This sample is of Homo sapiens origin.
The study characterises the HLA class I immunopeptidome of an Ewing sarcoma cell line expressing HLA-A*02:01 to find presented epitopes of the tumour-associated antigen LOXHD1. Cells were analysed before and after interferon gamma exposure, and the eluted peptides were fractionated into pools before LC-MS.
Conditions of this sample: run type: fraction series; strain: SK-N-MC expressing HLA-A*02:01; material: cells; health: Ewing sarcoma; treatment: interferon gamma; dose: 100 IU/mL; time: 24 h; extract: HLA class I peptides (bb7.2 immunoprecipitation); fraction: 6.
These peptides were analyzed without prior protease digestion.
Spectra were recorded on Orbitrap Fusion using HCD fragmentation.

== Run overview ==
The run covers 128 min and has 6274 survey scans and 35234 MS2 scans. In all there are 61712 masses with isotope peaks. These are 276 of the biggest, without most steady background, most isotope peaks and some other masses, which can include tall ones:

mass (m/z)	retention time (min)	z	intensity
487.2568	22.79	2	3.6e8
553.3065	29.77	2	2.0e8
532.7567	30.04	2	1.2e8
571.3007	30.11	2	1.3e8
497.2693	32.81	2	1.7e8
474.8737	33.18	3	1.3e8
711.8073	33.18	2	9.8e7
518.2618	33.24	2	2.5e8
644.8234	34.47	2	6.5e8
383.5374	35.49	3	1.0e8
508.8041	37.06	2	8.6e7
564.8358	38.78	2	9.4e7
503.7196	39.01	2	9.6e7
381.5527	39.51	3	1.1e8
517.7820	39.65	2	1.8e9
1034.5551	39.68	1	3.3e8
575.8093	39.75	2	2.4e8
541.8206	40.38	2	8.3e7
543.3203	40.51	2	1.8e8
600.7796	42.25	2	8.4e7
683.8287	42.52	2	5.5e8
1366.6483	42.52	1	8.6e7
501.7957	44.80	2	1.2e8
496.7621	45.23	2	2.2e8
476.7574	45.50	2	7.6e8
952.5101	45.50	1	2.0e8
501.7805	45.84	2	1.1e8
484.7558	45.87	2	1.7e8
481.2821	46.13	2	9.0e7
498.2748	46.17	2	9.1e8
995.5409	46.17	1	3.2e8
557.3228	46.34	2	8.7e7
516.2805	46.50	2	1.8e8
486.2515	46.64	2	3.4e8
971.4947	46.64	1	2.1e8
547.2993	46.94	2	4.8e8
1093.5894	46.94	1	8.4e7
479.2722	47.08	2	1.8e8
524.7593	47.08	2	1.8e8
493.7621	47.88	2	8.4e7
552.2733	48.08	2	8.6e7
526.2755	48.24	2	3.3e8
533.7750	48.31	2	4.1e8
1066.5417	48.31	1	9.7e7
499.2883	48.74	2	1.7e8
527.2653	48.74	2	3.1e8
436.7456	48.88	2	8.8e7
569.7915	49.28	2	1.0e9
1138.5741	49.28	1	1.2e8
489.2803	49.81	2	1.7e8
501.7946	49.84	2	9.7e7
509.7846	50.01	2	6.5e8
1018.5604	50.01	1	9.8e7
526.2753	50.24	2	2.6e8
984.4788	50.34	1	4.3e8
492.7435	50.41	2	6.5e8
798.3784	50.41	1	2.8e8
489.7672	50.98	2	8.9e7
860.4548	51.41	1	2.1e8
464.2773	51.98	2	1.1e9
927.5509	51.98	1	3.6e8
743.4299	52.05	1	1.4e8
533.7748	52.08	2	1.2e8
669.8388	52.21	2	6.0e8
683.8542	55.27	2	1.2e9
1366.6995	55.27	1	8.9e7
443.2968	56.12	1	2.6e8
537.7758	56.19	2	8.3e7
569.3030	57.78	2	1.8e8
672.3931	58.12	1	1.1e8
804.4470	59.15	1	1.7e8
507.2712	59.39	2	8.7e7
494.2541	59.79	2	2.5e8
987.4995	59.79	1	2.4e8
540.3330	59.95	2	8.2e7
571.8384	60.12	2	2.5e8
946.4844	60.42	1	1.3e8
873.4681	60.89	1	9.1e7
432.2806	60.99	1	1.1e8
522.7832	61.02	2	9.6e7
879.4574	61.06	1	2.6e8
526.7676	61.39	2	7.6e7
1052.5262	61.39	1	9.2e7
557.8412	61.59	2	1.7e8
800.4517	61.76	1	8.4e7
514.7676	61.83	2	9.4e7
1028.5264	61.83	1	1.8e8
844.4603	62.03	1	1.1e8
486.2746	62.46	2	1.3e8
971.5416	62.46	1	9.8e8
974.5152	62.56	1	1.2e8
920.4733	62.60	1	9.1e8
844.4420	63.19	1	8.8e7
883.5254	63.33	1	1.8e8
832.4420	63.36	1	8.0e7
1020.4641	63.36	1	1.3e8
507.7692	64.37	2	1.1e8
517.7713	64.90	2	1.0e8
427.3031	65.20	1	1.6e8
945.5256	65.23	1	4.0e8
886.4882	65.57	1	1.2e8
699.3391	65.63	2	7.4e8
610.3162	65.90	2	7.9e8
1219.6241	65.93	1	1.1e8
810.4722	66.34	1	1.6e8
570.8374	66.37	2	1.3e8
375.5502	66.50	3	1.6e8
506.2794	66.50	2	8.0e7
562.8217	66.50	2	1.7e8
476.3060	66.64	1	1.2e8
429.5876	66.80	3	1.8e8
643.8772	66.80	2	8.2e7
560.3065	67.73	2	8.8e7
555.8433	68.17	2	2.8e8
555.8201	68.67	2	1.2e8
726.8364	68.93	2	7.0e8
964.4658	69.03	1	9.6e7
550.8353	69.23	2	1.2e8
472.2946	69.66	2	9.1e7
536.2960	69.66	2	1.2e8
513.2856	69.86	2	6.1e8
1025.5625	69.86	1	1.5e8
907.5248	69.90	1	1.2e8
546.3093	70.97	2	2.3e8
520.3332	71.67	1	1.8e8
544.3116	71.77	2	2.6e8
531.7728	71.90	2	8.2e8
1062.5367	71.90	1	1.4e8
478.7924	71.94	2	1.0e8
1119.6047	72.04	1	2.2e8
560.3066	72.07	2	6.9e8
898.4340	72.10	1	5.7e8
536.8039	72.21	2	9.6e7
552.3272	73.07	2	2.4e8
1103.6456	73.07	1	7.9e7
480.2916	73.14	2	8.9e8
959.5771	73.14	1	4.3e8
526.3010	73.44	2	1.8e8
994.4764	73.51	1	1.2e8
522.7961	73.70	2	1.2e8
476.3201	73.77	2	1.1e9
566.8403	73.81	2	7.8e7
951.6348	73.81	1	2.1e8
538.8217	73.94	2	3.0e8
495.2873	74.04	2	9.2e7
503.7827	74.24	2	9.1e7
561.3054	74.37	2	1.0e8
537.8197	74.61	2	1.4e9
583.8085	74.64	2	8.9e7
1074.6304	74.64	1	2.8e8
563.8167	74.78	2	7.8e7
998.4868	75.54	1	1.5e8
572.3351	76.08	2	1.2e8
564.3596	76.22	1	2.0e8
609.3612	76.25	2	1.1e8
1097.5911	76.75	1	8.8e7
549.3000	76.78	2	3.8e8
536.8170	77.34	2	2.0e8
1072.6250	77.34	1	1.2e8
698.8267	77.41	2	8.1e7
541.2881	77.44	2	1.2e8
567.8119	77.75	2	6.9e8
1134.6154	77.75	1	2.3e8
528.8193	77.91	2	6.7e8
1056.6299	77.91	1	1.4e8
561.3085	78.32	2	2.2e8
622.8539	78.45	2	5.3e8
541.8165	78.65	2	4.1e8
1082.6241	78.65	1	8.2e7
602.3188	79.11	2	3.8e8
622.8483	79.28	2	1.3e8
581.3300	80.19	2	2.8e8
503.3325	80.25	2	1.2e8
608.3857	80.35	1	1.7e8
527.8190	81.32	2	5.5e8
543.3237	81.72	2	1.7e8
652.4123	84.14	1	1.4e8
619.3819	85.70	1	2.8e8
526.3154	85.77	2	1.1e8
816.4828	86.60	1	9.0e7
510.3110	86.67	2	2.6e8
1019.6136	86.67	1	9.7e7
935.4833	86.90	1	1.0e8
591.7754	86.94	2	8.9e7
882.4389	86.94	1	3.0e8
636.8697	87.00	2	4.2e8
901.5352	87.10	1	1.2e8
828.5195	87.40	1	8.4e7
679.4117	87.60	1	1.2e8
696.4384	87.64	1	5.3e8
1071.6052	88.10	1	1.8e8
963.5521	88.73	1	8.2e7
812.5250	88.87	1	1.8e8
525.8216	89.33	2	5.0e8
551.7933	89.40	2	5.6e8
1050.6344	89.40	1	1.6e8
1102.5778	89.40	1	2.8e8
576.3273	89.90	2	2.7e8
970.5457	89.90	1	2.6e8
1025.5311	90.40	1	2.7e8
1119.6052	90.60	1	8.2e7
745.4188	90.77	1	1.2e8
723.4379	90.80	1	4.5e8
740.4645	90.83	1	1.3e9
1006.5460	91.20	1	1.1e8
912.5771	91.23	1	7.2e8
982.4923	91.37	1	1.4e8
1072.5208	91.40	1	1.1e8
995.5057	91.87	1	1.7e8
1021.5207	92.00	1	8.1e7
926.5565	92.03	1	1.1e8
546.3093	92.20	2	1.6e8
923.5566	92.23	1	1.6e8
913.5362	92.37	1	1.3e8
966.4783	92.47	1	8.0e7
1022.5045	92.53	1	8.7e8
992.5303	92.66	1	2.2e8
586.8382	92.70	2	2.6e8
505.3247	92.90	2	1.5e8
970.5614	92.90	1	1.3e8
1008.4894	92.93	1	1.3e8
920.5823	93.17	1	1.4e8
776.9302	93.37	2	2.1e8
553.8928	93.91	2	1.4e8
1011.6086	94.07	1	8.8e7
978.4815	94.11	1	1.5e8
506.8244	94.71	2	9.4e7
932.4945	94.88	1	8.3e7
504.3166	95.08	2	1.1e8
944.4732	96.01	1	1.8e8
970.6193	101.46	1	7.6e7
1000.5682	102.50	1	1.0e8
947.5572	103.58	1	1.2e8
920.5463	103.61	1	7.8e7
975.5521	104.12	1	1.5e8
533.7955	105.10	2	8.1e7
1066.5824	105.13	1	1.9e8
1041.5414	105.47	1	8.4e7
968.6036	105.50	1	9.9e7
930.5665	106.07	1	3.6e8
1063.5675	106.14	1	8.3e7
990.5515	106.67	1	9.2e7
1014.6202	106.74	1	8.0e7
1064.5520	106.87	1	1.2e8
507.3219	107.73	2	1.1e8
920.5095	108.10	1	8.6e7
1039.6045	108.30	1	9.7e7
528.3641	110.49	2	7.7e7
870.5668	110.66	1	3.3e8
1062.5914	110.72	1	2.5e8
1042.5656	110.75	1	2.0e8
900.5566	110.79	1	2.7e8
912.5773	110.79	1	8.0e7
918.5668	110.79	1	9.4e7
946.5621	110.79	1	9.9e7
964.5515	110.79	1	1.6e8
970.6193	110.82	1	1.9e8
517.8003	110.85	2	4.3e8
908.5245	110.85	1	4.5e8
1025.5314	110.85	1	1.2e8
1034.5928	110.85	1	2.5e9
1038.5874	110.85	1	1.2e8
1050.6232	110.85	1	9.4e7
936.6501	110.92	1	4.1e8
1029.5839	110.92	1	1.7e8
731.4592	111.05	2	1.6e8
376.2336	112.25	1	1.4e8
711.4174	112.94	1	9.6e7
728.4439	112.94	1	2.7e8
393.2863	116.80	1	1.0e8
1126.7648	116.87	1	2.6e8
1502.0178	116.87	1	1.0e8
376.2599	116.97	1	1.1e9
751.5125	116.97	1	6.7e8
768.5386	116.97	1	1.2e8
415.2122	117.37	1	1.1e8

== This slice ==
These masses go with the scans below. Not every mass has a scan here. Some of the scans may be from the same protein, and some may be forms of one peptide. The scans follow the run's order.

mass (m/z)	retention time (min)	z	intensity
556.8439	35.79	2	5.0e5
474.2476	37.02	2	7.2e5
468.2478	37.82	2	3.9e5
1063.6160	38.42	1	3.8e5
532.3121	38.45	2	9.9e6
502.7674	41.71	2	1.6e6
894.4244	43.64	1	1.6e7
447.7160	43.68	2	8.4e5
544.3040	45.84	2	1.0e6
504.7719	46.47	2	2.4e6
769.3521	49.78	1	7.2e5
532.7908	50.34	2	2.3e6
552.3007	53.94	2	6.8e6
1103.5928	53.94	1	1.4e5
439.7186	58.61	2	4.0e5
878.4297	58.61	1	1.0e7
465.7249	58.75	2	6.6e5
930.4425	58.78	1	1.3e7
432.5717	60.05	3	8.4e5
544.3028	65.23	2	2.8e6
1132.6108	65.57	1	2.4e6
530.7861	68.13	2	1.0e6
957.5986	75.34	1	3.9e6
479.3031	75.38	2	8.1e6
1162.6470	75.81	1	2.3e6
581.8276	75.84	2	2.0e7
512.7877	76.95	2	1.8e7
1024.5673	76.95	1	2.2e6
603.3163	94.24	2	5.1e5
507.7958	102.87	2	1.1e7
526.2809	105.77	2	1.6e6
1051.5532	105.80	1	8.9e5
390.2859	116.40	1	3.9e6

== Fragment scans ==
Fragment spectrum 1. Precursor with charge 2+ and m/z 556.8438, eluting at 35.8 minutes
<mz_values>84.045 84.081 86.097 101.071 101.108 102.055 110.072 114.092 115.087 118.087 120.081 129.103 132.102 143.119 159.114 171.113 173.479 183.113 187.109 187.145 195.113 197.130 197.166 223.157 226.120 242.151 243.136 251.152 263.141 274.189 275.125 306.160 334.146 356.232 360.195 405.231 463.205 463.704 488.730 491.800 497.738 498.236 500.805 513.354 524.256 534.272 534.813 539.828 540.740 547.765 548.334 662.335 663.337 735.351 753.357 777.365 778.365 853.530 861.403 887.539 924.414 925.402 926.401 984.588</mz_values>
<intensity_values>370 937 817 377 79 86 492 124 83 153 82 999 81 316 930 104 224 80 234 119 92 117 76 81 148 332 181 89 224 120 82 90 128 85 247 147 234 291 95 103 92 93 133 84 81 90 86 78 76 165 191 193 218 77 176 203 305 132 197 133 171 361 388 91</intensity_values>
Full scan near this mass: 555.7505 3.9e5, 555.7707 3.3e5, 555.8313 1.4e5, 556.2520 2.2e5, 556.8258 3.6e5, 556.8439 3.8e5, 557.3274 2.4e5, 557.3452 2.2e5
ID: KLNKQQLQL
Confidence in the match: 90%
Runners-up: none close
Peak assignments: [(132.102, "y1"), (984.588, "y8"), (356.232, "b3"), (853.530, "b7"), (114.092, "y1-H2O"), (242.151, "y2-H2O"), (243.136, "y2-NH3"), (101.108, "a1"), (548.334, "precursor-NH3++"), (84.045, "imm Q-NH3"), (84.081, "imm K-NH3"), (86.097, "imm L/I"), (101.071, "imm Q")]

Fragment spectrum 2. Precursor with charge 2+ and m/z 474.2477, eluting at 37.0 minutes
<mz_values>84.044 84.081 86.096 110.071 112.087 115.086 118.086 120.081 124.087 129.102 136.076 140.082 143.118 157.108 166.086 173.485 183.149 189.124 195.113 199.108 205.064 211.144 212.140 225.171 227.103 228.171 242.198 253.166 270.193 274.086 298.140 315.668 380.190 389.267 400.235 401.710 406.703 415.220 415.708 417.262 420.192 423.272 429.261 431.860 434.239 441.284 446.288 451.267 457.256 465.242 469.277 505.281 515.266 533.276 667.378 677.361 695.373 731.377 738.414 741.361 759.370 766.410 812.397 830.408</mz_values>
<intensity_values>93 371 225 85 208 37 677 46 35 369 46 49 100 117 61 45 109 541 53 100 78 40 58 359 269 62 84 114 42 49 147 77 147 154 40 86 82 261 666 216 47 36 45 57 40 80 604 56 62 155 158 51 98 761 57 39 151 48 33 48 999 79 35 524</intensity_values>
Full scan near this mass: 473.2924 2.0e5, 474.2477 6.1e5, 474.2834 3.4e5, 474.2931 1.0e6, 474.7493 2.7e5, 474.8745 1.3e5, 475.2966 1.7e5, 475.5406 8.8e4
ID: KM(+15.99)GSLPEAV
Confidence in the match: 99%
Runners-up: none close
Peak assignments: [(118.086, "y1"), (189.124, "y2"), (415.220, "y4"), (420.192, "b4"), (533.276, "b5"), (315.668, "b6++"), (759.370, "b7"), (380.190, "b7++"), (830.408, "b8"), (415.708, "b8++"), (212.140, "b2-CH4SO"), (469.277, "b5-CH4SO"), (515.266, "b5-H2O"), (695.373, "b7-CH4SO"), (741.361, "b7-H2O"), (766.410, "b8-CH4SO"), (812.397, "b8-H2O"), (406.703, "b8-H2O++"), (505.281, "a5"), (731.377, "a7"), (465.242, "precursor-H2O++"), (183.149, "internal LP-CO"), (199.108, "internal PE-CO"), (205.064, "internal M(+15.99)G"), (211.144, "internal LP"), (227.103, "internal PE"), (298.140, "internal PEA"), (84.044, "imm E-H2O"), (84.081, "imm K-NH3"), (86.096, "imm L/I")]

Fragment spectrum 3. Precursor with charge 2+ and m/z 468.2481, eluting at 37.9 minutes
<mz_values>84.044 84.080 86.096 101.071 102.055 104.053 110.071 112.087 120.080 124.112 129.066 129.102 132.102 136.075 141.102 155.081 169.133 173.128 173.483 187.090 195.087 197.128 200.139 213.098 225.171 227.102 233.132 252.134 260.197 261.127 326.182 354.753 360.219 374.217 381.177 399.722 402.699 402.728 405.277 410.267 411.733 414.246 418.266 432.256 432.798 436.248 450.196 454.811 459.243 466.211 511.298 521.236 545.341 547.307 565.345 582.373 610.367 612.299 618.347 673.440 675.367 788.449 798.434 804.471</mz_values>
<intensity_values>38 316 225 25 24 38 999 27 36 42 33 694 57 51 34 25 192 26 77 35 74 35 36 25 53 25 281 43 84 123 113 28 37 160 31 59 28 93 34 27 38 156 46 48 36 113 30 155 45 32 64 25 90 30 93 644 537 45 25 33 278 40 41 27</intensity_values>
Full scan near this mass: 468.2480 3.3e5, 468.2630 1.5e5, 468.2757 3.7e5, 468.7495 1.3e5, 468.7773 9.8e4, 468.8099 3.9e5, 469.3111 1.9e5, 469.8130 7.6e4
ID: M(+15.99)LGAESAKL
Confidence in the match: 99%
Runners-up: none close
Peak assignments: [(132.102, "y1"), (260.197, "y2"), (418.266, "y4"), (547.307, "y5"), (618.347, "y6"), (675.367, "y7"), (788.449, "y8"), (261.127, "b2"), (402.699, "b8++"), (197.128, "b2-CH4SO"), (612.299, "b7-CH4SO"), (233.132, "a2"), (436.248, "precursor-CH4SO++"), (459.243, "precursor-H2O++"), (84.044, "imm E-H2O"), (84.080, "imm K-NH3"), (86.096, "imm L/I"), (102.055, "imm E"), (104.053, "imm M")]
Probable second peptide in the scan: RLSGPVHGL, 2+, precursor 468.28. Ions: y3 326.182, b4 414.246, b5 511.298, b6 610.367

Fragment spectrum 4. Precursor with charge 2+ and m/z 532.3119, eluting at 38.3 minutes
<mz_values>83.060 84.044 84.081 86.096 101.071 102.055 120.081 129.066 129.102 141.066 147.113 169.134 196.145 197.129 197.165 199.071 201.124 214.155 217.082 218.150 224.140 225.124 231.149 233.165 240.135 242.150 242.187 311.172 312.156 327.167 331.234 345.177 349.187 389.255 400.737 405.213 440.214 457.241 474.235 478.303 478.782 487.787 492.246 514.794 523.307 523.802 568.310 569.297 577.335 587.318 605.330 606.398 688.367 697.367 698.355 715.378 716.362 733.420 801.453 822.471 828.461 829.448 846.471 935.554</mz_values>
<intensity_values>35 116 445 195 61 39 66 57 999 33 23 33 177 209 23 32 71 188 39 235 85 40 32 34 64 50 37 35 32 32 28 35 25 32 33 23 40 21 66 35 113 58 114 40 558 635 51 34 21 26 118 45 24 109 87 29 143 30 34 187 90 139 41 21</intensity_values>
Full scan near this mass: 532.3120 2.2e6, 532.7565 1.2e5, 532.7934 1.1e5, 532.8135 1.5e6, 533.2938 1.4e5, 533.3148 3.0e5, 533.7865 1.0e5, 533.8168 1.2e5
ID: QLSEKFIKA
Confidence in the match: 99%
Runners-up: none close
Peak assignments: [(218.150, "y2"), (331.234, "y3"), (478.303, "y4"), (606.398, "y5"), (822.471, "y7"), (935.554, "y8"), (242.150, "b2"), (846.471, "b7"), (487.787, "b8++"), (201.124, "y2-NH3"), (224.140, "b2-H2O"), (225.124, "b2-NH3"), (311.172, "b3-H2O"), (312.156, "b3-NH3"), (440.214, "b4-H2O"), (568.310, "b5-H2O"), (569.297, "b5-NH3"), (715.378, "b6-H2O"), (716.362, "b6-NH3"), (828.461, "b7-H2O"), (829.448, "b7-NH3"), (478.782, "b8-H2O++"), (101.071, "a1"), (214.155, "a2"), (523.307, "precursor-H2O++"), (523.802, "precursor-NH3++"), (199.071, "internal SE-H2O"), (217.082, "internal SE"), (242.187, "internal IK"), (327.167, "internal SEK-H2O"), (345.177, "internal SEK"), (389.255, "internal KFI"), (405.213, "internal EKF"), (492.246, "internal SEKF"), (84.044, "imm E-H2O"), (84.081, "imm K-NH3"), (86.096, "imm L/I"), (102.055, "imm E"), (120.081, "imm F")]

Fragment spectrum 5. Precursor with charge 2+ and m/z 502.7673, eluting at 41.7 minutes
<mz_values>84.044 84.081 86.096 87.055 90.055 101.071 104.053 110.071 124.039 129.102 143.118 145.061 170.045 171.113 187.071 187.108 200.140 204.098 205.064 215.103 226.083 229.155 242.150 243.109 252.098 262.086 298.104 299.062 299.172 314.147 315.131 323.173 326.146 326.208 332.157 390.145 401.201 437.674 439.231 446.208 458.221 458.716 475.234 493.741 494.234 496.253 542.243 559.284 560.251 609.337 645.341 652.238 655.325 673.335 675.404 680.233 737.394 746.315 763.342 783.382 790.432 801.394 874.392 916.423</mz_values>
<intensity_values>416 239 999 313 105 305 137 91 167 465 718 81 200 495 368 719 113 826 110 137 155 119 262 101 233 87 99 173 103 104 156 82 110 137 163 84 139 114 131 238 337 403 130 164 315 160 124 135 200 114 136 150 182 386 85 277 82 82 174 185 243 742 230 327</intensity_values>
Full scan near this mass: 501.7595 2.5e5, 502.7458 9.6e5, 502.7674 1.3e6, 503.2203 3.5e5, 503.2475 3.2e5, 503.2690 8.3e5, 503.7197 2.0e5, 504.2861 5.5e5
ID: DVDSEAKKL
Confidence in the match: 75%
Runners-up: other [25%]
Peak assignments: [(675.404, "y6"), (790.432, "y7"), (215.103, "b2"), (187.108, "a2"), (84.044, "imm E-H2O"), (84.081, "imm K-NH3"), (86.096, "imm L/I")]

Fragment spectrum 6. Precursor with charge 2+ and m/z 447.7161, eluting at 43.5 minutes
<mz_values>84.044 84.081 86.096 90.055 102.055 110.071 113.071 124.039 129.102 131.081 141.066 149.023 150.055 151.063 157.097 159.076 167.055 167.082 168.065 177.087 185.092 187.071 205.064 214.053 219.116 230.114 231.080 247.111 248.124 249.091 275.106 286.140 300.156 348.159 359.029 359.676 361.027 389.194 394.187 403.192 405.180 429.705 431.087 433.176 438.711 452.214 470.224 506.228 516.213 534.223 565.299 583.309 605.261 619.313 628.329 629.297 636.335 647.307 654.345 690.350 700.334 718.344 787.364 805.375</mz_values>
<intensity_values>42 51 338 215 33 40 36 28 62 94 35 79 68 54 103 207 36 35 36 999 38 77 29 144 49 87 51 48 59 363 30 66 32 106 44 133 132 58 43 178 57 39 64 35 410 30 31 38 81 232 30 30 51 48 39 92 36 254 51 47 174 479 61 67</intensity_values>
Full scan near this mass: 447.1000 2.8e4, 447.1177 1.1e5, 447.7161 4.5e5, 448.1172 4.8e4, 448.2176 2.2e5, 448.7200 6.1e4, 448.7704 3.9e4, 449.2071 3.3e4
ID: TM(+15.99)VGEIASA
Confidence in the match: 99%
Runners-up: none close
Peak assignments: [(90.055, "y1"), (177.087, "y2"), (248.124, "y3"), (249.091, "b2"), (348.159, "b3"), (405.180, "b4"), (534.223, "b5"), (647.307, "b6"), (718.344, "b7"), (805.375, "b8"), (159.076, "y2-H2O"), (230.114, "y3-H2O"), (628.329, "y7-H2O"), (185.092, "b2-CH4SO"), (231.080, "b2-H2O"), (470.224, "b5-CH4SO"), (516.213, "b5-H2O"), (583.309, "b6-CH4SO"), (629.297, "b6-H2O"), (654.345, "b7-CH4SO"), (700.334, "b7-H2O"), (787.364, "b8-H2O"), (506.228, "a5"), (619.313, "a6"), (690.350, "a7"), (438.711, "precursor-H2O++"), (129.102, "internal VG-CO"), (157.097, "internal VG"), (187.071, "internal GE"), (219.116, "internal M(+15.99)V-CO"), (247.111, "internal M(+15.99)V"), (286.140, "internal VGE"), (300.156, "internal GEI"), (433.176, "internal M(+15.99)VGE"), (84.044, "imm E-H2O"), (86.096, "imm L/I"), (102.055, "imm E")]

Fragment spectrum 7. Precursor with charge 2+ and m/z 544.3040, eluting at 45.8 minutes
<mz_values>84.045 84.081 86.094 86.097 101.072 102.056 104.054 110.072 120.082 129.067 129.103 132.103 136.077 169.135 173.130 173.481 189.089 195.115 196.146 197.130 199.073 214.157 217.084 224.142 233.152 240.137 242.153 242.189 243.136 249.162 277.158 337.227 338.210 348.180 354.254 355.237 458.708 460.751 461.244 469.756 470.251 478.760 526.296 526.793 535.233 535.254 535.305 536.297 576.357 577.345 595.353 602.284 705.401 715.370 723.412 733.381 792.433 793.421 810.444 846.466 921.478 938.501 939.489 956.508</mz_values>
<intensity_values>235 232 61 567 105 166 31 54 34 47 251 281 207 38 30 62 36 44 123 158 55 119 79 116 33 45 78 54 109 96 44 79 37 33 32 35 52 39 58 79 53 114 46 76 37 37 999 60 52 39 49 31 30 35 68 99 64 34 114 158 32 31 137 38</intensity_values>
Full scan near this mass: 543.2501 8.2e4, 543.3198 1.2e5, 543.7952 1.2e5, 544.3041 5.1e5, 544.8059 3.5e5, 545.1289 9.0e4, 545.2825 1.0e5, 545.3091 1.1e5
ID: QLLKEQSEL
Confidence in the match: 99%
Runners-up: none close
Peak assignments: [(132.103, "y1"), (348.180, "y3"), (733.381, "y6"), (846.466, "y7"), (242.153, "b2"), (355.237, "b3"), (956.508, "b8"), (478.760, "b8++"), (243.136, "y2-H2O"), (715.370, "y6-H2O"), (224.142, "b2-H2O"), (337.227, "b3-H2O"), (338.210, "b3-NH3"), (595.353, "b5-NH3"), (723.412, "b6-NH3"), (810.444, "b7-NH3"), (938.501, "b8-H2O"), (939.489, "b8-NH3"), (469.756, "b8-H2O++"), (470.251, "b8-NH3++"), (101.072, "a1"), (214.157, "a2"), (535.305, "precursor-H2O++"), (189.089, "internal SE-CO"), (199.073, "internal SE-H2O"), (217.084, "internal SE"), (242.189, "internal LK"), (84.045, "imm E-H2O"), (84.081, "imm K-NH3"), (86.097, "imm L/I"), (102.056, "imm E")]

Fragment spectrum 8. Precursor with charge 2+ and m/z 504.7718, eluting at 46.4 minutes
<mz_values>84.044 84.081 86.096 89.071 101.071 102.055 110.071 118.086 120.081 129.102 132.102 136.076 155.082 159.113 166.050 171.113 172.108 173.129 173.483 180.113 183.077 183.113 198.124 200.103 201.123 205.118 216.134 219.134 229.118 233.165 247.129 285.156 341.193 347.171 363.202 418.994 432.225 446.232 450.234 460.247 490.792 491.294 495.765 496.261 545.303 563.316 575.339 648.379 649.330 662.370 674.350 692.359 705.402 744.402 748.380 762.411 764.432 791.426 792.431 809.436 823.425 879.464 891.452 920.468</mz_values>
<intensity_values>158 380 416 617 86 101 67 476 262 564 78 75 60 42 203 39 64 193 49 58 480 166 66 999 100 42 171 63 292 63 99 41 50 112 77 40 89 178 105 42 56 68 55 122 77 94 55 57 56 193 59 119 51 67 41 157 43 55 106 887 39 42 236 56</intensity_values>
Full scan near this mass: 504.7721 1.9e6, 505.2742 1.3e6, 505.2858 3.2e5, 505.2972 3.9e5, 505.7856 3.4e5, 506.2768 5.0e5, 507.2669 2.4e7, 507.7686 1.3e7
ID: AQFSKSIEV
Confidence in the match: 99%
Runners-up: none close
Peak assignments: [(118.086, "y1"), (247.129, "y2"), (575.339, "y5"), (662.370, "y6"), (809.436, "y7"), (200.103, "b2"), (347.171, "b3"), (649.330, "b6"), (762.411, "b7"), (891.452, "b8"), (446.232, "b8++"), (229.118, "y2-H2O"), (791.426, "y7-H2O"), (920.468, "y8-NH3"), (460.247, "y8-H2O++"), (183.077, "b2-NH3"), (744.402, "b7-H2O"), (172.108, "a2"), (495.765, "precursor-H2O++"), (496.261, "precursor-NH3++"), (173.129, "internal SI-CO"), (183.113, "internal SI-H2O"), (198.124, "internal SK-H2O"), (201.123, "internal SI"), (216.134, "internal SK"), (363.202, "internal FSK"), (450.234, "internal FSKS"), (84.044, "imm E-H2O"), (84.081, "imm K-NH3"), (86.096, "imm L/I"), (101.071, "imm Q"), (102.055, "imm E"), (120.081, "imm F")]

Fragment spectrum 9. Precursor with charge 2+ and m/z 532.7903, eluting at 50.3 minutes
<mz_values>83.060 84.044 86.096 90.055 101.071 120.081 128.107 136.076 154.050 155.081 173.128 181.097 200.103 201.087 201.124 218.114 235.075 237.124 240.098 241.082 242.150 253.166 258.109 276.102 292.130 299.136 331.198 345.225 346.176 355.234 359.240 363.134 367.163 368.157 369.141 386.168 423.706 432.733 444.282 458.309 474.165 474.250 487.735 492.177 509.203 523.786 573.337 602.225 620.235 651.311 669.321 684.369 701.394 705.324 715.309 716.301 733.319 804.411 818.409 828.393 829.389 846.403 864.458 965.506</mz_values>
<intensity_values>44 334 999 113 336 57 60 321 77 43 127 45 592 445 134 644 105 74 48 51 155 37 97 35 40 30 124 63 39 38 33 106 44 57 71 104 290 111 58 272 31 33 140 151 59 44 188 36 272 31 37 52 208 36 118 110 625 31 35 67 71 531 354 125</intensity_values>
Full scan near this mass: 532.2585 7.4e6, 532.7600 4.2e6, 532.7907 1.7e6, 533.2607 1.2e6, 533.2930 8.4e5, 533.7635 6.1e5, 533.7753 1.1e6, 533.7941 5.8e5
ID: VTYQDIRAV
Confidence in the match: 99%
Runners-up: none close
Peak assignments: [(345.225, "y3"), (458.309, "y4"), (573.337, "y5"), (701.394, "y6"), (864.458, "y7"), (432.733, "y7++"), (965.506, "y8"), (201.124, "b2"), (474.250, "b8++"), (684.369, "y6-NH3"), (346.176, "b3-H2O"), (173.128, "a2"), (523.786, "precursor-H2O++"), (84.044, "imm Q-NH3"), (86.096, "imm L/I"), (101.071, "imm Q"), (136.076, "imm Y")]
Probable second peptide in the scan: SM(+15.99)QEQLIQA, 2+, precursor 532.26. Ions: y1 90.055, y2 218.114, b2 235.075, y3 331.198, b3 363.134, y4 444.282, b4 492.177, b5 620.235, b6 733.319, b7 846.403

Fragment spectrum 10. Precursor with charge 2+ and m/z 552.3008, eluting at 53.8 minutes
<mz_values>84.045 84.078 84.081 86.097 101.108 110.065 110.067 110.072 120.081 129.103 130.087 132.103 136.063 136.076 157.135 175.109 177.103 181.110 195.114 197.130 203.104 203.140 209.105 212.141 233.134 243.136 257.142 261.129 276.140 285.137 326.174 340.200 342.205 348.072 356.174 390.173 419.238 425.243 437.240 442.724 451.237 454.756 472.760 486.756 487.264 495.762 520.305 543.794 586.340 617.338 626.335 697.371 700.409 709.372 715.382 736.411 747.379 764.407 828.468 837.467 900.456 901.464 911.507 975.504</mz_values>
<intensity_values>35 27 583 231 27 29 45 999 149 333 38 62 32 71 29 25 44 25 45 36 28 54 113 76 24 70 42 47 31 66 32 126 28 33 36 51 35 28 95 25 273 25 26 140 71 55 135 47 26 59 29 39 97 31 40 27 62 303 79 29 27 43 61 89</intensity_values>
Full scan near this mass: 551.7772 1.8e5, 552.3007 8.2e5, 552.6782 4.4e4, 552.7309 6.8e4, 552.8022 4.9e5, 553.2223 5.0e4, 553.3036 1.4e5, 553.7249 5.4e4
ID: KM(+15.99)LEVFHAI
Confidence in the match: 99%
Runners-up: none close
Peak assignments: [(132.103, "y1"), (203.140, "y2"), (340.200, "y3"), (586.340, "y5"), (715.382, "y6"), (828.468, "y7"), (975.504, "y8"), (276.140, "b2"), (617.338, "b5"), (764.407, "b6"), (901.464, "b7"), (451.237, "b7++"), (486.756, "b8++"), (697.371, "y6-H2O"), (911.507, "y8-CH4SO"), (212.141, "b2-CH4SO"), (700.409, "b6-CH4SO"), (747.379, "b6-NH3"), (837.467, "b7-CH4SO"), (442.724, "b7-NH3++"), (101.108, "a1"), (736.411, "a6"), (520.305, "precursor-CH4SO++"), (543.794, "precursor-NH3++"), (181.110, "internal HA-CO"), (209.105, "internal HA"), (233.134, "internal M(+15.99)L-CO"), (243.136, "internal LE"), (257.142, "internal FH-CO"), (261.129, "internal M(+15.99)L"), (285.137, "internal FH"), (342.205, "internal LEV"), (356.174, "internal FHA"), (390.173, "internal M(+15.99)LE"), (84.045, "imm E-H2O"), (84.081, "imm K-NH3"), (86.097, "imm L/I"), (110.072, "imm H"), (120.081, "imm F")]

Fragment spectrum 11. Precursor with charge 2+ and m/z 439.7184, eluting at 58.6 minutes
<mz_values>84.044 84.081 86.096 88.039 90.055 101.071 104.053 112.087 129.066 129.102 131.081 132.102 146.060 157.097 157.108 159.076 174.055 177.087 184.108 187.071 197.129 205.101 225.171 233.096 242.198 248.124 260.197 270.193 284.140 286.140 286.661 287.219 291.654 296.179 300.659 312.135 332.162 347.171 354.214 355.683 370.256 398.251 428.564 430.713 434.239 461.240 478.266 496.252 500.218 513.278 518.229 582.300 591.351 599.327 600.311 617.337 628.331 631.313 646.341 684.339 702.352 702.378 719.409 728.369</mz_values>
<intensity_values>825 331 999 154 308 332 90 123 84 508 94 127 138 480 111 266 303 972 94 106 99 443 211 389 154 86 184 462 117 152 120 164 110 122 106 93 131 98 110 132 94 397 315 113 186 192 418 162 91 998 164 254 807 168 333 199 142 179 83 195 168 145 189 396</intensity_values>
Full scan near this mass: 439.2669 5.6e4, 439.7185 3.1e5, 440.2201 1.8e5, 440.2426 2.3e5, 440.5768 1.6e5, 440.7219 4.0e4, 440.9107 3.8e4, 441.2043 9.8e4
Compared with scan 6, the neutral mass is about 16.00 Da lighter. Recurring here: scan 6's y1, y2 and y3. Shifted by that mass: scan 6's b2 to 233.096, b3 to 332.162, b5 to 518.229, b6 to 631.313, b7 to 702.352.
ID: TMVGEIASA
Confidence in the match: 99%
Runners-up: none close
Peak assignments: [(90.055, "y1"), (177.087, "y2"), (248.124, "y3"), (646.341, "y7"), (233.096, "b2"), (332.162, "b3"), (518.229, "b5"), (631.313, "b6"), (702.352, "b7"), (159.076, "y2-H2O"), (628.331, "y7-H2O"), (500.218, "b5-H2O"), (684.339, "b7-H2O"), (205.101, "a2"), (430.713, "precursor-H2O++"), (286.140, "internal VGE"), (84.044, "imm E-H2O"), (86.096, "imm L/I"), (104.053, "imm M")]

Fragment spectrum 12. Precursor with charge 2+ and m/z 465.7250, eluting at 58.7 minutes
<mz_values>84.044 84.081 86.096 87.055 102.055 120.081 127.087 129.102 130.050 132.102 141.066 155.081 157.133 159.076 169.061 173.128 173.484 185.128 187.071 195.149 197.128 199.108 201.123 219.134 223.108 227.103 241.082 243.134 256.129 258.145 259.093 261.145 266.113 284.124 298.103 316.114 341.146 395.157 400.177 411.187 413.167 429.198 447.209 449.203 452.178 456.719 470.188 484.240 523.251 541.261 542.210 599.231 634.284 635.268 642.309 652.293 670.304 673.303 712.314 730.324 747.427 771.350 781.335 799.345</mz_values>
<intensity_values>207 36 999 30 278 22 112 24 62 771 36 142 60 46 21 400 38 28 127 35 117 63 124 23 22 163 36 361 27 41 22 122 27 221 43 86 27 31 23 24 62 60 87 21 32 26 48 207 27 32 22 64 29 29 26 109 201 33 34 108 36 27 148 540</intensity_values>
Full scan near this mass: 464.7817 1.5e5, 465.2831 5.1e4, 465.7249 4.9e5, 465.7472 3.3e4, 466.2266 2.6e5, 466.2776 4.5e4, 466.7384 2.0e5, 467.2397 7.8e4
ID: SLGPEGEEL
Confidence in the match: 99%
Runners-up: none close
Peak assignments: [(132.102, "y1"), (261.145, "y2"), (447.209, "y4"), (673.303, "y6"), (730.324, "y7"), (201.123, "b2"), (258.145, "b3"), (484.240, "b5"), (541.261, "b6"), (670.304, "b7"), (799.345, "b8"), (243.134, "y2-H2O"), (429.198, "y4-H2O"), (712.314, "y7-H2O"), (523.251, "b6-H2O"), (652.293, "b7-H2O"), (781.335, "b8-H2O"), (173.128, "a2"), (642.309, "a7"), (771.350, "a8"), (456.719, "precursor-H2O++"), (127.087, "internal GP-CO"), (155.081, "internal GP"), (159.076, "internal EG-CO"), (169.061, "internal EG-H2O"), (187.071, "internal EG"), (199.108, "internal PE-CO"), (227.103, "internal PE"), (241.082, "internal EE-H2O"), (259.093, "internal EE"), (266.113, "internal GPE-H2O"), (284.124, "internal GPE"), (298.103, "internal EGE-H2O"), (316.114, "internal EGE"), (341.146, "internal GPEG"), (413.167, "internal PEGE"), (542.210, "internal PEGEE"), (84.044, "imm E-H2O"), (86.096, "imm L/I"), (102.055, "imm E")]

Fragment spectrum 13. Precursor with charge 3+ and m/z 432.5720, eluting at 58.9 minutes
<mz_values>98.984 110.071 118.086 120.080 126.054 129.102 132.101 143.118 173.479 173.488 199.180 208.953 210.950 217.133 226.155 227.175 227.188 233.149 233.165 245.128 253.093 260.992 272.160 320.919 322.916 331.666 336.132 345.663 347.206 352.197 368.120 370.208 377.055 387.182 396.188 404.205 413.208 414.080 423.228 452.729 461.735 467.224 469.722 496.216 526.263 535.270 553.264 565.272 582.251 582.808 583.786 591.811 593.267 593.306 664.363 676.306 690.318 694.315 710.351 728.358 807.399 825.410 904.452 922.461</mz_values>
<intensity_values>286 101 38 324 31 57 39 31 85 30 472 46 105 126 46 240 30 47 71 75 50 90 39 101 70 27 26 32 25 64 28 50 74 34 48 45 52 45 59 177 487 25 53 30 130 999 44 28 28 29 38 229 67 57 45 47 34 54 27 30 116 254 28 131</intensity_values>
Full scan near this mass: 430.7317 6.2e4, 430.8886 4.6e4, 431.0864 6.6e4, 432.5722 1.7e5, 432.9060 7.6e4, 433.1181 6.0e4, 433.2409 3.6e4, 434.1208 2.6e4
ID: LLFPPKDDHTL
Confidence in the match: 99%
Runners-up: none close
Peak assignments: [(132.101, "y1"), (233.149, "y2"), (370.208, "y3"), (728.358, "y6"), (825.410, "y7"), (413.208, "y7++"), (922.461, "y8"), (461.735, "y8++"), (535.270, "y9++"), (591.811, "y10++"), (227.175, "b2"), (582.808, "b10++"), (352.197, "y3-H2O"), (467.224, "y4-H2O"), (582.251, "y5-H2O"), (710.351, "y6-H2O"), (807.399, "y7-H2O"), (404.205, "y7-H2O++"), (904.452, "y8-H2O"), (452.729, "y8-H2O++"), (526.263, "y9-H2O++"), (199.180, "a2"), (217.133, "internal FP-CO"), (226.155, "internal PK"), (245.128, "internal FP"), (253.093, "internal DH"), (368.120, "internal DDH"), (496.216, "internal KDDH"), (553.264, "internal PPKDD"), (593.267, "internal PKDDH"), (690.318, "internal PPKDDH"), (694.315, "internal PKDDHT"), (110.071, "imm H"), (120.080, "imm F")]

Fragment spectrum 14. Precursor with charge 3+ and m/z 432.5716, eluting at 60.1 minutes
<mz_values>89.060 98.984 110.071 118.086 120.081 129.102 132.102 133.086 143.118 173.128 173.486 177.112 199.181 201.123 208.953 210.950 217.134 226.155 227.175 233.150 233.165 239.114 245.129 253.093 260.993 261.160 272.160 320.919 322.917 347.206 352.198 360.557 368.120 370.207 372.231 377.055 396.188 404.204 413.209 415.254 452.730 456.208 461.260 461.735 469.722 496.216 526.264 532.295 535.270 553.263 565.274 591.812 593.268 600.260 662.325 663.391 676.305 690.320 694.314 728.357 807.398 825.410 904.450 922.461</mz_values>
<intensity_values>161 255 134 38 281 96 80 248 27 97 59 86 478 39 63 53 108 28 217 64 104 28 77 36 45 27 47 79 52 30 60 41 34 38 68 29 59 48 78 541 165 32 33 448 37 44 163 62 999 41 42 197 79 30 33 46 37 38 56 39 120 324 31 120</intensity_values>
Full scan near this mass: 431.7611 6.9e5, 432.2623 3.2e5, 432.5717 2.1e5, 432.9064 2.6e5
The same precursor as scan 13. Recurring here: scan 13's y3, y6, y7, y7++, y8, y8++, y9++ and y10++.
ID: LLFPPKDDHTL
Confidence in the match: 99%
Runners-up: none close
Peak assignments: [(132.102, "y1"), (233.150, "y2"), (370.207, "y3"), (600.260, "y5"), (728.357, "y6"), (825.410, "y7"), (413.209, "y7++"), (922.461, "y8"), (461.735, "y8++"), (535.270, "y9++"), (591.812, "y10++"), (227.175, "b2"), (352.198, "y3-H2O"), (807.398, "y7-H2O"), (404.204, "y7-H2O++"), (904.450, "y8-H2O"), (452.730, "y8-H2O++"), (526.264, "y9-H2O++"), (199.181, "a2"), (217.134, "internal FP-CO"), (226.155, "internal PK"), (233.165, "internal LF-CO"), (239.114, "internal HT"), (245.129, "internal FP"), (253.093, "internal DH"), (261.160, "internal LF"), (368.120, "internal DDH"), (456.208, "internal PKDD"), (496.216, "internal KDDH"), (553.263, "internal PPKDD"), (593.268, "internal PKDDH"), (690.320, "internal PPKDDH"), (694.314, "internal PKDDHT"), (110.071, "imm H"), (120.081, "imm F")]

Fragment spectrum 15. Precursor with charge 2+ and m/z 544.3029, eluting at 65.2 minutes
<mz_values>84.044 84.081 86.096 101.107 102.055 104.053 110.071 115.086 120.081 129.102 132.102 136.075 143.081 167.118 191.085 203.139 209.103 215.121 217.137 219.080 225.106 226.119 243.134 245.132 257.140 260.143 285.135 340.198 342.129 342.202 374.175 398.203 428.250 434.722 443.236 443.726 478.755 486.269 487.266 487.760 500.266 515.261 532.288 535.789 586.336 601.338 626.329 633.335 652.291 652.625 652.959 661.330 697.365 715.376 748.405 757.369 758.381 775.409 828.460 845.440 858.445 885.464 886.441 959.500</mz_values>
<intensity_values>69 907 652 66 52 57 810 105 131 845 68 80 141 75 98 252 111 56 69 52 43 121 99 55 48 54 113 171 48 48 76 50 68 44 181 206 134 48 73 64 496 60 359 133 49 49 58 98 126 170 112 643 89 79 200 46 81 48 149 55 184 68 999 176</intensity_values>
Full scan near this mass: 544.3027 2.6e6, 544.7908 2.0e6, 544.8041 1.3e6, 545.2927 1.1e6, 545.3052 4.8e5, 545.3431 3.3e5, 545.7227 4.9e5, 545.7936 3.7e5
Relative to scan 10, this peptide measures about 16.00 Da lighter. The peaks in common include scan 10's y1, y2, y3, y5, y6 and y7. Shifted by that mass, divided by the ion's charge: that scan's b2 to 260.143, b5 to 601.338, b6 to 748.405, b7 to 885.464, b7++ to 443.236.
ID: KMLEVFHAI
Confidence in the match: 99%
Runners-up: none close
Peak assignments: [(132.102, "y1"), (203.139, "y2"), (340.198, "y3"), (487.266, "y4"), (586.336, "y5"), (715.376, "y6"), (828.460, "y7"), (959.500, "y8"), (260.143, "b2"), (601.338, "b5"), (748.405, "b6"), (885.464, "b7"), (443.236, "b7++"), (478.755, "b8++"), (697.365, "y6-H2O"), (434.722, "b7-NH3++"), (101.107, "a1"), (535.789, "precursor-NH3++"), (342.202, "internal LEV"), (374.175, "internal MLE"), (84.044, "imm E-H2O"), (84.081, "imm K-NH3"), (86.096, "imm L/I"), (102.055, "imm E"), (104.053, "imm M"), (110.071, "imm H"), (120.081, "imm F")]
Probable second peptide in the scan: RLFDEPQLA, 2+, precursor 544.79. Ions: y4 428.250, b4 532.288, b5 661.330, b6 758.381, b7 886.441

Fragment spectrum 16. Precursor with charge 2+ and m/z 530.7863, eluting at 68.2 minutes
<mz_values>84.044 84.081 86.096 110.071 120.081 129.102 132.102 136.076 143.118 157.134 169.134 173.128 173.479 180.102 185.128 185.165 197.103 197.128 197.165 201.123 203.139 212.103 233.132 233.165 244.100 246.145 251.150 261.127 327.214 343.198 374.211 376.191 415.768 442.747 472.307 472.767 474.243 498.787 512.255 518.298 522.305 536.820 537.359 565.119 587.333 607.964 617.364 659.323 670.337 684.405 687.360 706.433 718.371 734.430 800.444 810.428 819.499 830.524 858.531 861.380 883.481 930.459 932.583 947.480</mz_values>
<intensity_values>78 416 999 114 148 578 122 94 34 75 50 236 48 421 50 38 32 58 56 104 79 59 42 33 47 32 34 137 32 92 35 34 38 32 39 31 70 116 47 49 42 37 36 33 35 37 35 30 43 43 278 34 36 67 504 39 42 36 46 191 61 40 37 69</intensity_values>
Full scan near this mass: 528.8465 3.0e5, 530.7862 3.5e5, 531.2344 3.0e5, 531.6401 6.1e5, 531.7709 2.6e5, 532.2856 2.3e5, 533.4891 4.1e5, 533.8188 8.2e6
ID: IM(+15.99)LGRMPNL
Confidence in the match: 99%
Runners-up: none close
Peak assignments: [(132.102, "y1"), (246.145, "y2"), (343.198, "y3"), (474.243, "y4"), (687.360, "y6"), (800.444, "y7"), (947.480, "y8"), (261.127, "b2"), (374.211, "b3"), (587.333, "b5"), (718.371, "b6"), (670.337, "y6-NH3"), (883.481, "y8-CH4SO"), (930.459, "y8-NH3"), (197.128, "b2-CH4SO"), (233.132, "a2"), (498.787, "precursor-CH4SO++"), (327.214, "internal LGR"), (86.096, "imm L/I")]

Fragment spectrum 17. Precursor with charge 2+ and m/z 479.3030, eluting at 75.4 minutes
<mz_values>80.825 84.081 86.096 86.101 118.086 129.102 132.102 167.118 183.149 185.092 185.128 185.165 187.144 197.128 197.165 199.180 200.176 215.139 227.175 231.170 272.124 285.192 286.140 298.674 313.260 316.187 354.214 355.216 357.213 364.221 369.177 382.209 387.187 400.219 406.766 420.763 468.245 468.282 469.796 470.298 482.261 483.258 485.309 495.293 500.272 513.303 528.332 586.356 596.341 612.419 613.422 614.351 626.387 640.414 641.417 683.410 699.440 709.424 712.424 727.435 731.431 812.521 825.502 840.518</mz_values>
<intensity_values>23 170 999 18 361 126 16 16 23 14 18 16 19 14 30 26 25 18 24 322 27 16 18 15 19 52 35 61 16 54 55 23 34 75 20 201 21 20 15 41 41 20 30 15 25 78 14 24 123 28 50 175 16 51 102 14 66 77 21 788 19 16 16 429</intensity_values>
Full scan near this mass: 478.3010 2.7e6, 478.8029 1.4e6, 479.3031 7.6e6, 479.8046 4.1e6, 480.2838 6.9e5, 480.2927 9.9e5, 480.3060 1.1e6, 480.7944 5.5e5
ID: KVGDITILV
Confidence in the match: 99%
Runners-up: none close
Peak assignments: [(118.086, "y1"), (231.170, "y2"), (285.192, "b3"), (400.219, "b4"), (513.303, "b5"), (614.351, "b6"), (727.435, "b7"), (364.221, "b7++"), (840.518, "b8"), (420.763, "b8++"), (712.424, "y7-H2O"), (382.209, "b4-H2O"), (495.293, "b5-H2O"), (596.341, "b6-H2O"), (298.674, "b6-H2O++"), (709.424, "b7-H2O"), (355.216, "b7-H2O++"), (200.176, "a2"), (485.309, "a5"), (586.356, "a6"), (699.440, "a7"), (812.521, "a8"), (470.298, "precursor-H2O++"), (187.144, "internal IT-CO"), (197.128, "internal IT-H2O"), (199.180, "internal IL-CO"), (215.139, "internal IT"), (227.175, "internal IL"), (272.124, "internal VGD"), (286.140, "internal GDI"), (387.187, "internal GDIT"), (84.081, "imm K-NH3"), (86.096, "imm L/I")]

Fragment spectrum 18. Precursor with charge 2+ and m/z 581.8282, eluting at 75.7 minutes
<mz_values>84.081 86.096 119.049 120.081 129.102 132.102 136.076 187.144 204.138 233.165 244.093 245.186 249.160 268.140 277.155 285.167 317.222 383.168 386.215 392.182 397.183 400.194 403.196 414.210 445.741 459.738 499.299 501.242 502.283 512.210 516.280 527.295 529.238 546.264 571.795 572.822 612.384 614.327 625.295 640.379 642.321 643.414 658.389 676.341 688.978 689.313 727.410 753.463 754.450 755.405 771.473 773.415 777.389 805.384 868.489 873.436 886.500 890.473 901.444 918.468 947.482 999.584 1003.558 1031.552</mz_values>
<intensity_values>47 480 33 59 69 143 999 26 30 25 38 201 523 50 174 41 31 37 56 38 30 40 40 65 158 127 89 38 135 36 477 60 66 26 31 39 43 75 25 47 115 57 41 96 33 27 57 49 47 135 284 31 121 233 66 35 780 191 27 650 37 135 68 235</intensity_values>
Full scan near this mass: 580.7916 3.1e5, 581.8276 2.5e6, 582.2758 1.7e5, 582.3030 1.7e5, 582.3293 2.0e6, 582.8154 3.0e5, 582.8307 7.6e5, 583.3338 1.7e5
ID: YLDQRELLL
Confidence in the match: 99%
Runners-up: none close
Peak assignments: [(132.102, "y1"), (245.186, "y2"), (643.414, "y5"), (771.473, "y6"), (886.500, "y7"), (999.584, "y8"), (277.155, "b2"), (392.182, "b3"), (676.341, "b5"), (805.384, "b6"), (403.196, "b6++"), (918.468, "b7"), (459.738, "b7++"), (1031.552, "b8"), (516.280, "b8++"), (753.463, "y6-H2O"), (754.450, "y6-NH3"), (868.489, "y7-H2O"), (901.444, "b7-NH3"), (249.160, "a2"), (777.389, "a6"), (890.473, "a7"), (1003.558, "a8"), (572.822, "precursor-H2O++"), (244.093, "internal DQ"), (285.167, "internal QR"), (400.194, "internal DQR"), (414.210, "internal QRE"), (527.295, "internal QREL"), (529.238, "internal DQRE"), (86.096, "imm L/I"), (136.076, "imm Y")]

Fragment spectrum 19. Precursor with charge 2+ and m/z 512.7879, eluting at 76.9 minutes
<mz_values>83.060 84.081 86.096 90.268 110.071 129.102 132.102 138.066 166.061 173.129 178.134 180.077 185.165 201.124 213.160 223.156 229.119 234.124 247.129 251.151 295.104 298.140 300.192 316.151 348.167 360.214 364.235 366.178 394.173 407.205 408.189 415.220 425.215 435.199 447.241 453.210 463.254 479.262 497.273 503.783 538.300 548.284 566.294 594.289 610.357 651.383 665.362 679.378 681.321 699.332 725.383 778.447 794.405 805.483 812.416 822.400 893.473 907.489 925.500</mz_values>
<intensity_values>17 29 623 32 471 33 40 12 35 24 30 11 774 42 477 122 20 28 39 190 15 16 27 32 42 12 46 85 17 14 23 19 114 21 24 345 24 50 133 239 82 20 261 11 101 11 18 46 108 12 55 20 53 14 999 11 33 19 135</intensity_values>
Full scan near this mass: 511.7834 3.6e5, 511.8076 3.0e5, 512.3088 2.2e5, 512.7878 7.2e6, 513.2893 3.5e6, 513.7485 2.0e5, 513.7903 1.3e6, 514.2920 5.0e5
ID: VLSDIHIDI
Confidence in the match: 99%
Runners-up: none close
Peak assignments: [(132.102, "y1"), (247.129, "y2"), (360.214, "y3"), (497.273, "y4"), (610.357, "y5"), (725.383, "y6"), (812.416, "y7"), (925.500, "y8"), (463.254, "y8++"), (213.160, "b2"), (300.192, "b3"), (415.220, "b4"), (665.362, "b6"), (778.447, "b7"), (893.473, "b8"), (447.241, "b8++"), (229.119, "y2-H2O"), (479.262, "y4-H2O"), (794.405, "y7-H2O"), (907.489, "y8-H2O"), (185.165, "a2"), (503.783, "precursor-H2O++"), (173.129, "internal LS-CO"), (201.124, "internal LS"), (223.156, "internal IH-CO"), (251.151, "internal IH"), (298.140, "internal LSD-H2O"), (316.151, "internal LSD"), (364.235, "internal IHI"), (366.178, "internal DIH"), (453.210, "internal SDIH"), (86.096, "imm L/I"), (110.071, "imm H")]

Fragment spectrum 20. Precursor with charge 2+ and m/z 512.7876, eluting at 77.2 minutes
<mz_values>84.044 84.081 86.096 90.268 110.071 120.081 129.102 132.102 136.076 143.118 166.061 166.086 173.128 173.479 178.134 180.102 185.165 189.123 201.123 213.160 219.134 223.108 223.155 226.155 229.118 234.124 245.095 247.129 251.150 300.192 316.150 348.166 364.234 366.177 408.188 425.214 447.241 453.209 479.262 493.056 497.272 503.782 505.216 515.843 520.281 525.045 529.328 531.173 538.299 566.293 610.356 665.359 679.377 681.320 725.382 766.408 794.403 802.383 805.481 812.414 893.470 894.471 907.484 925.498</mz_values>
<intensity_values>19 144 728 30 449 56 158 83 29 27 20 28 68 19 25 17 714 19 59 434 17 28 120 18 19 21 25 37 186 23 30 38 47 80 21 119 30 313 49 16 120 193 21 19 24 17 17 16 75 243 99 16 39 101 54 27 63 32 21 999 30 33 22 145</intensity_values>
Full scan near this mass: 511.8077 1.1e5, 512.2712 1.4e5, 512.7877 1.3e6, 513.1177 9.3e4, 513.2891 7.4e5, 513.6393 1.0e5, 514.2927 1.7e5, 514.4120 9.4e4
The same precursor as scan 19 and at about the same time. The peaks in common include scan 19's b8++, y1, y2, y4, y5, y6, y7 and y8.
ID: VLSDIHIDI
Confidence in the match: 99%
Runners-up: none close
Peak assignments: [(132.102, "y1"), (247.129, "y2"), (497.272, "y4"), (610.356, "y5"), (725.382, "y6"), (812.414, "y7"), (925.498, "y8"), (213.160, "b2"), (300.192, "b3"), (665.359, "b6"), (893.470, "b8"), (447.241, "b8++"), (229.118, "y2-H2O"), (479.262, "y4-H2O"), (794.403, "y7-H2O"), (907.484, "y8-H2O"), (185.165, "a2"), (503.782, "precursor-H2O++"), (173.128, "internal LS-CO"), (201.123, "internal LS"), (223.155, "internal IH-CO"), (251.150, "internal IH"), (316.150, "internal LSD"), (364.234, "internal IHI"), (366.177, "internal DIH"), (453.209, "internal SDIH"), (86.096, "imm L/I"), (110.071, "imm H"), (894.471, "b8 iso1")]

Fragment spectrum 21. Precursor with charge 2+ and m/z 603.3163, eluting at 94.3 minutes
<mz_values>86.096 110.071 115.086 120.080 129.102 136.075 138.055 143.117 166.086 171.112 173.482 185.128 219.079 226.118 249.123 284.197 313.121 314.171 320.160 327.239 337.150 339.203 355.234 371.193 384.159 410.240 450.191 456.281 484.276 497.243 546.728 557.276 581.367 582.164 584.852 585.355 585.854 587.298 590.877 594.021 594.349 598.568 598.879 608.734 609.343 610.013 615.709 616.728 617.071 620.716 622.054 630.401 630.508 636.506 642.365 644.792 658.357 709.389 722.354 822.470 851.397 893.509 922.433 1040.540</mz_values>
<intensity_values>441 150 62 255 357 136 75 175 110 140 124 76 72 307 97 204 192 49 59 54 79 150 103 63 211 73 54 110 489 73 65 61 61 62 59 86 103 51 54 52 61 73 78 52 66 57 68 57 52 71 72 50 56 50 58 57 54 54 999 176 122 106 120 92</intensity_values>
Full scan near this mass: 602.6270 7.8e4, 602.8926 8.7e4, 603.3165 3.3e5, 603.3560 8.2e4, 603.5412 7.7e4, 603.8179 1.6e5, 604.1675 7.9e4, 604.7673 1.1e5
ID: GLLAEPQIAM(+15.99)F
Confidence in the match: 99%
Runners-up: none close
Peak assignments: [(166.086, "y1"), (313.121, "y2"), (384.159, "y3"), (497.243, "y4"), (722.354, "y6"), (851.397, "y7"), (922.433, "y8"), (171.112, "b2"), (284.197, "b3"), (355.234, "b4"), (484.276, "b5"), (709.389, "b7"), (822.470, "b8"), (893.509, "b9"), (1040.540, "b10"), (249.123, "y2-CH4SO"), (320.160, "y3-CH4SO"), (658.357, "y6-CH4SO"), (143.117, "a2"), (327.239, "a4"), (456.281, "a5"), (185.128, "internal LA"), (219.079, "internal AM(+15.99)"), (226.118, "internal PQ"), (314.171, "internal LAE"), (339.203, "internal PQI"), (410.240, "internal PQIA"), (557.276, "internal PQIAM(+15.99)"), (86.096, "imm L/I"), (120.080, "imm F")]

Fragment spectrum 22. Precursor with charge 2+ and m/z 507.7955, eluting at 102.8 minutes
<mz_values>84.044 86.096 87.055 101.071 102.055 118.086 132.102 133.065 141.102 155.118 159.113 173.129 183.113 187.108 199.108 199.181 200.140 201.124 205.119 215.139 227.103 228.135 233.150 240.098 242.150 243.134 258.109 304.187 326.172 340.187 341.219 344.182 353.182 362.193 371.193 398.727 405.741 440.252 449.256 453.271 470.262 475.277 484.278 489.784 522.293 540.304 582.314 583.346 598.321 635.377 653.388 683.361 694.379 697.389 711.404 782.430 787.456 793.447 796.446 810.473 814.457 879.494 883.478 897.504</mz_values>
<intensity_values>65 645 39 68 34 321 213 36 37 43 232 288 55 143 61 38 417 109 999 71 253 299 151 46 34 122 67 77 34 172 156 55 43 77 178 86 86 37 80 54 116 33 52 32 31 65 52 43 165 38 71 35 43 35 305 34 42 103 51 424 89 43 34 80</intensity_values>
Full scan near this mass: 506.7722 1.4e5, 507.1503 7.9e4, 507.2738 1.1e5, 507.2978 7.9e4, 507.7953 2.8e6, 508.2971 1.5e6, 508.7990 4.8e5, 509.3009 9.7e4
ID: NILEQIVSV
Confidence in the match: 99%
Runners-up: none close
Peak assignments: [(118.086, "y1"), (205.119, "y2"), (304.187, "y3"), (787.456, "y7"), (228.135, "b2"), (341.219, "b3"), (470.262, "b4"), (598.321, "b5"), (711.404, "b6"), (810.473, "b7"), (897.504, "b8"), (187.108, "y2-H2O"), (694.379, "b6-NH3"), (793.447, "b7-NH3"), (879.494, "b8-H2O"), (87.055, "a1"), (200.140, "a2"), (215.139, "internal LE-CO"), (240.098, "internal EQ-H2O"), (242.150, "internal QI"), (243.134, "internal LE"), (258.109, "internal EQ"), (353.182, "internal LEQ-H2O"), (371.193, "internal LEQ"), (484.278, "internal ILEQ"), (84.044, "imm E-H2O"), (86.096, "imm L/I"), (101.071, "imm Q"), (102.055, "imm E")]
Probable second peptide in the scan: SLPEIIETL, 2+, precursor 507.79. Ions: y1 132.102, b2 201.124, y2 233.150, y3 362.193, y4 475.277, b5 540.304, b6 653.388, b7 782.430, y7 814.457, b8 883.478

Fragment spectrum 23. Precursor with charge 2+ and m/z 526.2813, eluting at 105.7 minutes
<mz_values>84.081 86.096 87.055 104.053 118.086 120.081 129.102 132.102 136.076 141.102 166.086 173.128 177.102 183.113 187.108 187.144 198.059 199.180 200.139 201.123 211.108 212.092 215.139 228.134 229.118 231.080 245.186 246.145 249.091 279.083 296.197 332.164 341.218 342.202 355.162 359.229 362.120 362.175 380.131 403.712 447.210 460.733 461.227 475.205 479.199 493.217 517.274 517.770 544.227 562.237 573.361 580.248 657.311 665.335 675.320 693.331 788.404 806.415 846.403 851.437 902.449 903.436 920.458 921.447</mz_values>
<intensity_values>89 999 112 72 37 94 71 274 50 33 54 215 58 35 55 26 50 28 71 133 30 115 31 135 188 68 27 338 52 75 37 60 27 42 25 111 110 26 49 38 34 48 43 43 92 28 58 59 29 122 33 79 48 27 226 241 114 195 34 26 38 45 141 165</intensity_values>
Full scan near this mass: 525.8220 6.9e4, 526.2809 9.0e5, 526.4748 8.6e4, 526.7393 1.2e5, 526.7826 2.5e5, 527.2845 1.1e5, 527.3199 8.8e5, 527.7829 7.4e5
ID: SLMM(+15.99)TIINL
Confidence in the match: 98%
Runners-up: none close
Peak assignments: [(132.102, "y1"), (246.145, "y2"), (359.229, "y3"), (573.361, "y5"), (851.437, "y7"), (201.123, "b2"), (332.164, "b3"), (479.199, "b4"), (580.248, "b5"), (693.331, "b6"), (806.415, "b7"), (920.458, "b8"), (228.134, "y2-H2O"), (229.118, "y2-NH3"), (341.218, "y3-H2O"), (342.202, "y3-NH3"), (183.113, "b2-H2O"), (562.237, "b5-H2O"), (675.320, "b6-H2O"), (788.404, "b7-H2O"), (902.449, "b8-H2O"), (903.436, "b8-NH3"), (173.128, "a2"), (665.335, "a6"), (517.274, "precursor-H2O++"), (517.770, "precursor-NH3++"), (187.144, "internal TI-CO"), (215.139, "internal TI"), (231.080, "internal M(+15.99)T-H2O"), (249.091, "internal M(+15.99)T"), (279.083, "internal MM(+15.99)"), (362.120, "internal MM(+15.99)T-H2O"), (362.175, "internal M(+15.99)TI"), (380.131, "internal MM(+15.99)T"), (493.217, "internal LMM(+15.99)T"), (86.096, "imm L/I"), (87.055, "imm N"), (104.053, "imm M")]

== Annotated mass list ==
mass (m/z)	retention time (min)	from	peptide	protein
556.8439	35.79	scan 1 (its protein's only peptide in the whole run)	KLNKQQLQL	CADPS2 (rests on one peptide)
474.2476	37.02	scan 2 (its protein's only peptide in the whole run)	KM(+15.99)GSLPEAV	FOXN2 (rests on one peptide)
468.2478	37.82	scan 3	M(+15.99)LGAESAKL	TOP2A
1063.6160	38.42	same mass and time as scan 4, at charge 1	QLSEKFIKA	TOP2A
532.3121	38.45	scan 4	QLSEKFIKA	TOP2A
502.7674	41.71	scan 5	DVDSEAKKL (uncertain)	NASP, if the peptide is right
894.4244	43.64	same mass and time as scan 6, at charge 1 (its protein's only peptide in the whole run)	TM(+15.99)VGEIASA	FBXO30 (rests on one peptide)
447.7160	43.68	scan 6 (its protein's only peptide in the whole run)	TM(+15.99)VGEIASA	FBXO30 (rests on one peptide)
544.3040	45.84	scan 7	QLLKEQSEL	COG3
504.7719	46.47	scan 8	AQFSKSIEV	NASP
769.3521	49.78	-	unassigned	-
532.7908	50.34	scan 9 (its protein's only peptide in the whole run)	VTYQDIRAV	E2F2 (rests on one peptide)
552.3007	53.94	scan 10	KM(+15.99)LEVFHAI	COPB1
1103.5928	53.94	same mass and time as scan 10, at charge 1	KM(+15.99)LEVFHAI	COPB1
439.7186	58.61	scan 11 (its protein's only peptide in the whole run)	TMVGEIASA	FBXO30 (rests on one peptide)
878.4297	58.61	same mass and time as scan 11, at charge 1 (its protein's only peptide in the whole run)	TMVGEIASA	FBXO30 (rests on one peptide)
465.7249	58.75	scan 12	SLGPEGEEL	CABIN1
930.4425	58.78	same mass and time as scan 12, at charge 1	SLGPEGEEL	CABIN1
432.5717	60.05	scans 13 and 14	LLFPPKDDHTL	TOP2A
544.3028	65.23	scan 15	KMLEVFHAI	COPB1
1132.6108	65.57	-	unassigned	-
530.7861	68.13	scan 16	IM(+15.99)LGRMPNL	PIK3CA
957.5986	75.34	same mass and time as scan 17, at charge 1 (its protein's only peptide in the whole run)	KVGDITILV	DHRS3 (rests on one peptide)
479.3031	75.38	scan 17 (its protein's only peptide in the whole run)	KVGDITILV	DHRS3 (rests on one peptide)
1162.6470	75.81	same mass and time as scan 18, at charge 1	YLDQRELLL	COG3
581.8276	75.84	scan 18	YLDQRELLL	COG3
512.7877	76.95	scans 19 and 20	VLSDIHIDI	COPB1
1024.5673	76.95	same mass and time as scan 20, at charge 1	VLSDIHIDI	COPB1
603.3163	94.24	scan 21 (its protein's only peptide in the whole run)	GLLAEPQIAM(+15.99)F	APP (rests on one peptide)
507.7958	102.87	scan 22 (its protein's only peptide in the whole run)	NILEQIVSV	GRIA4 (rests on one peptide)
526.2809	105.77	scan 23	SLMM(+15.99)TIINL	TOP2A
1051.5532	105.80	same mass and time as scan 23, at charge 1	SLMM(+15.99)TIINL	TOP2A
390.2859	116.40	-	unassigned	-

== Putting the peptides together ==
- Scans 3, 4, 13, 14 and 23: 4 peptides of DNA topoisomerase 2-alpha (TOP2A, P11388). These scans cover residues 393-401, 763-771, 816-826 and 1040-1048 of its 1531 residues.
- Scans 7 and 18: 2 peptides of Conserved oligomeric Golgi complex subunit 3 (COG3, Q96JB2). These scans cover residues 178-186 and 335-343 of its 828 residues.
- Scans 10, 15, 19 and 20: 2 peptides of Coatomer subunit beta (COPB1, P53618). These scans cover residues 441-449 and 818-826 of its 953 residues.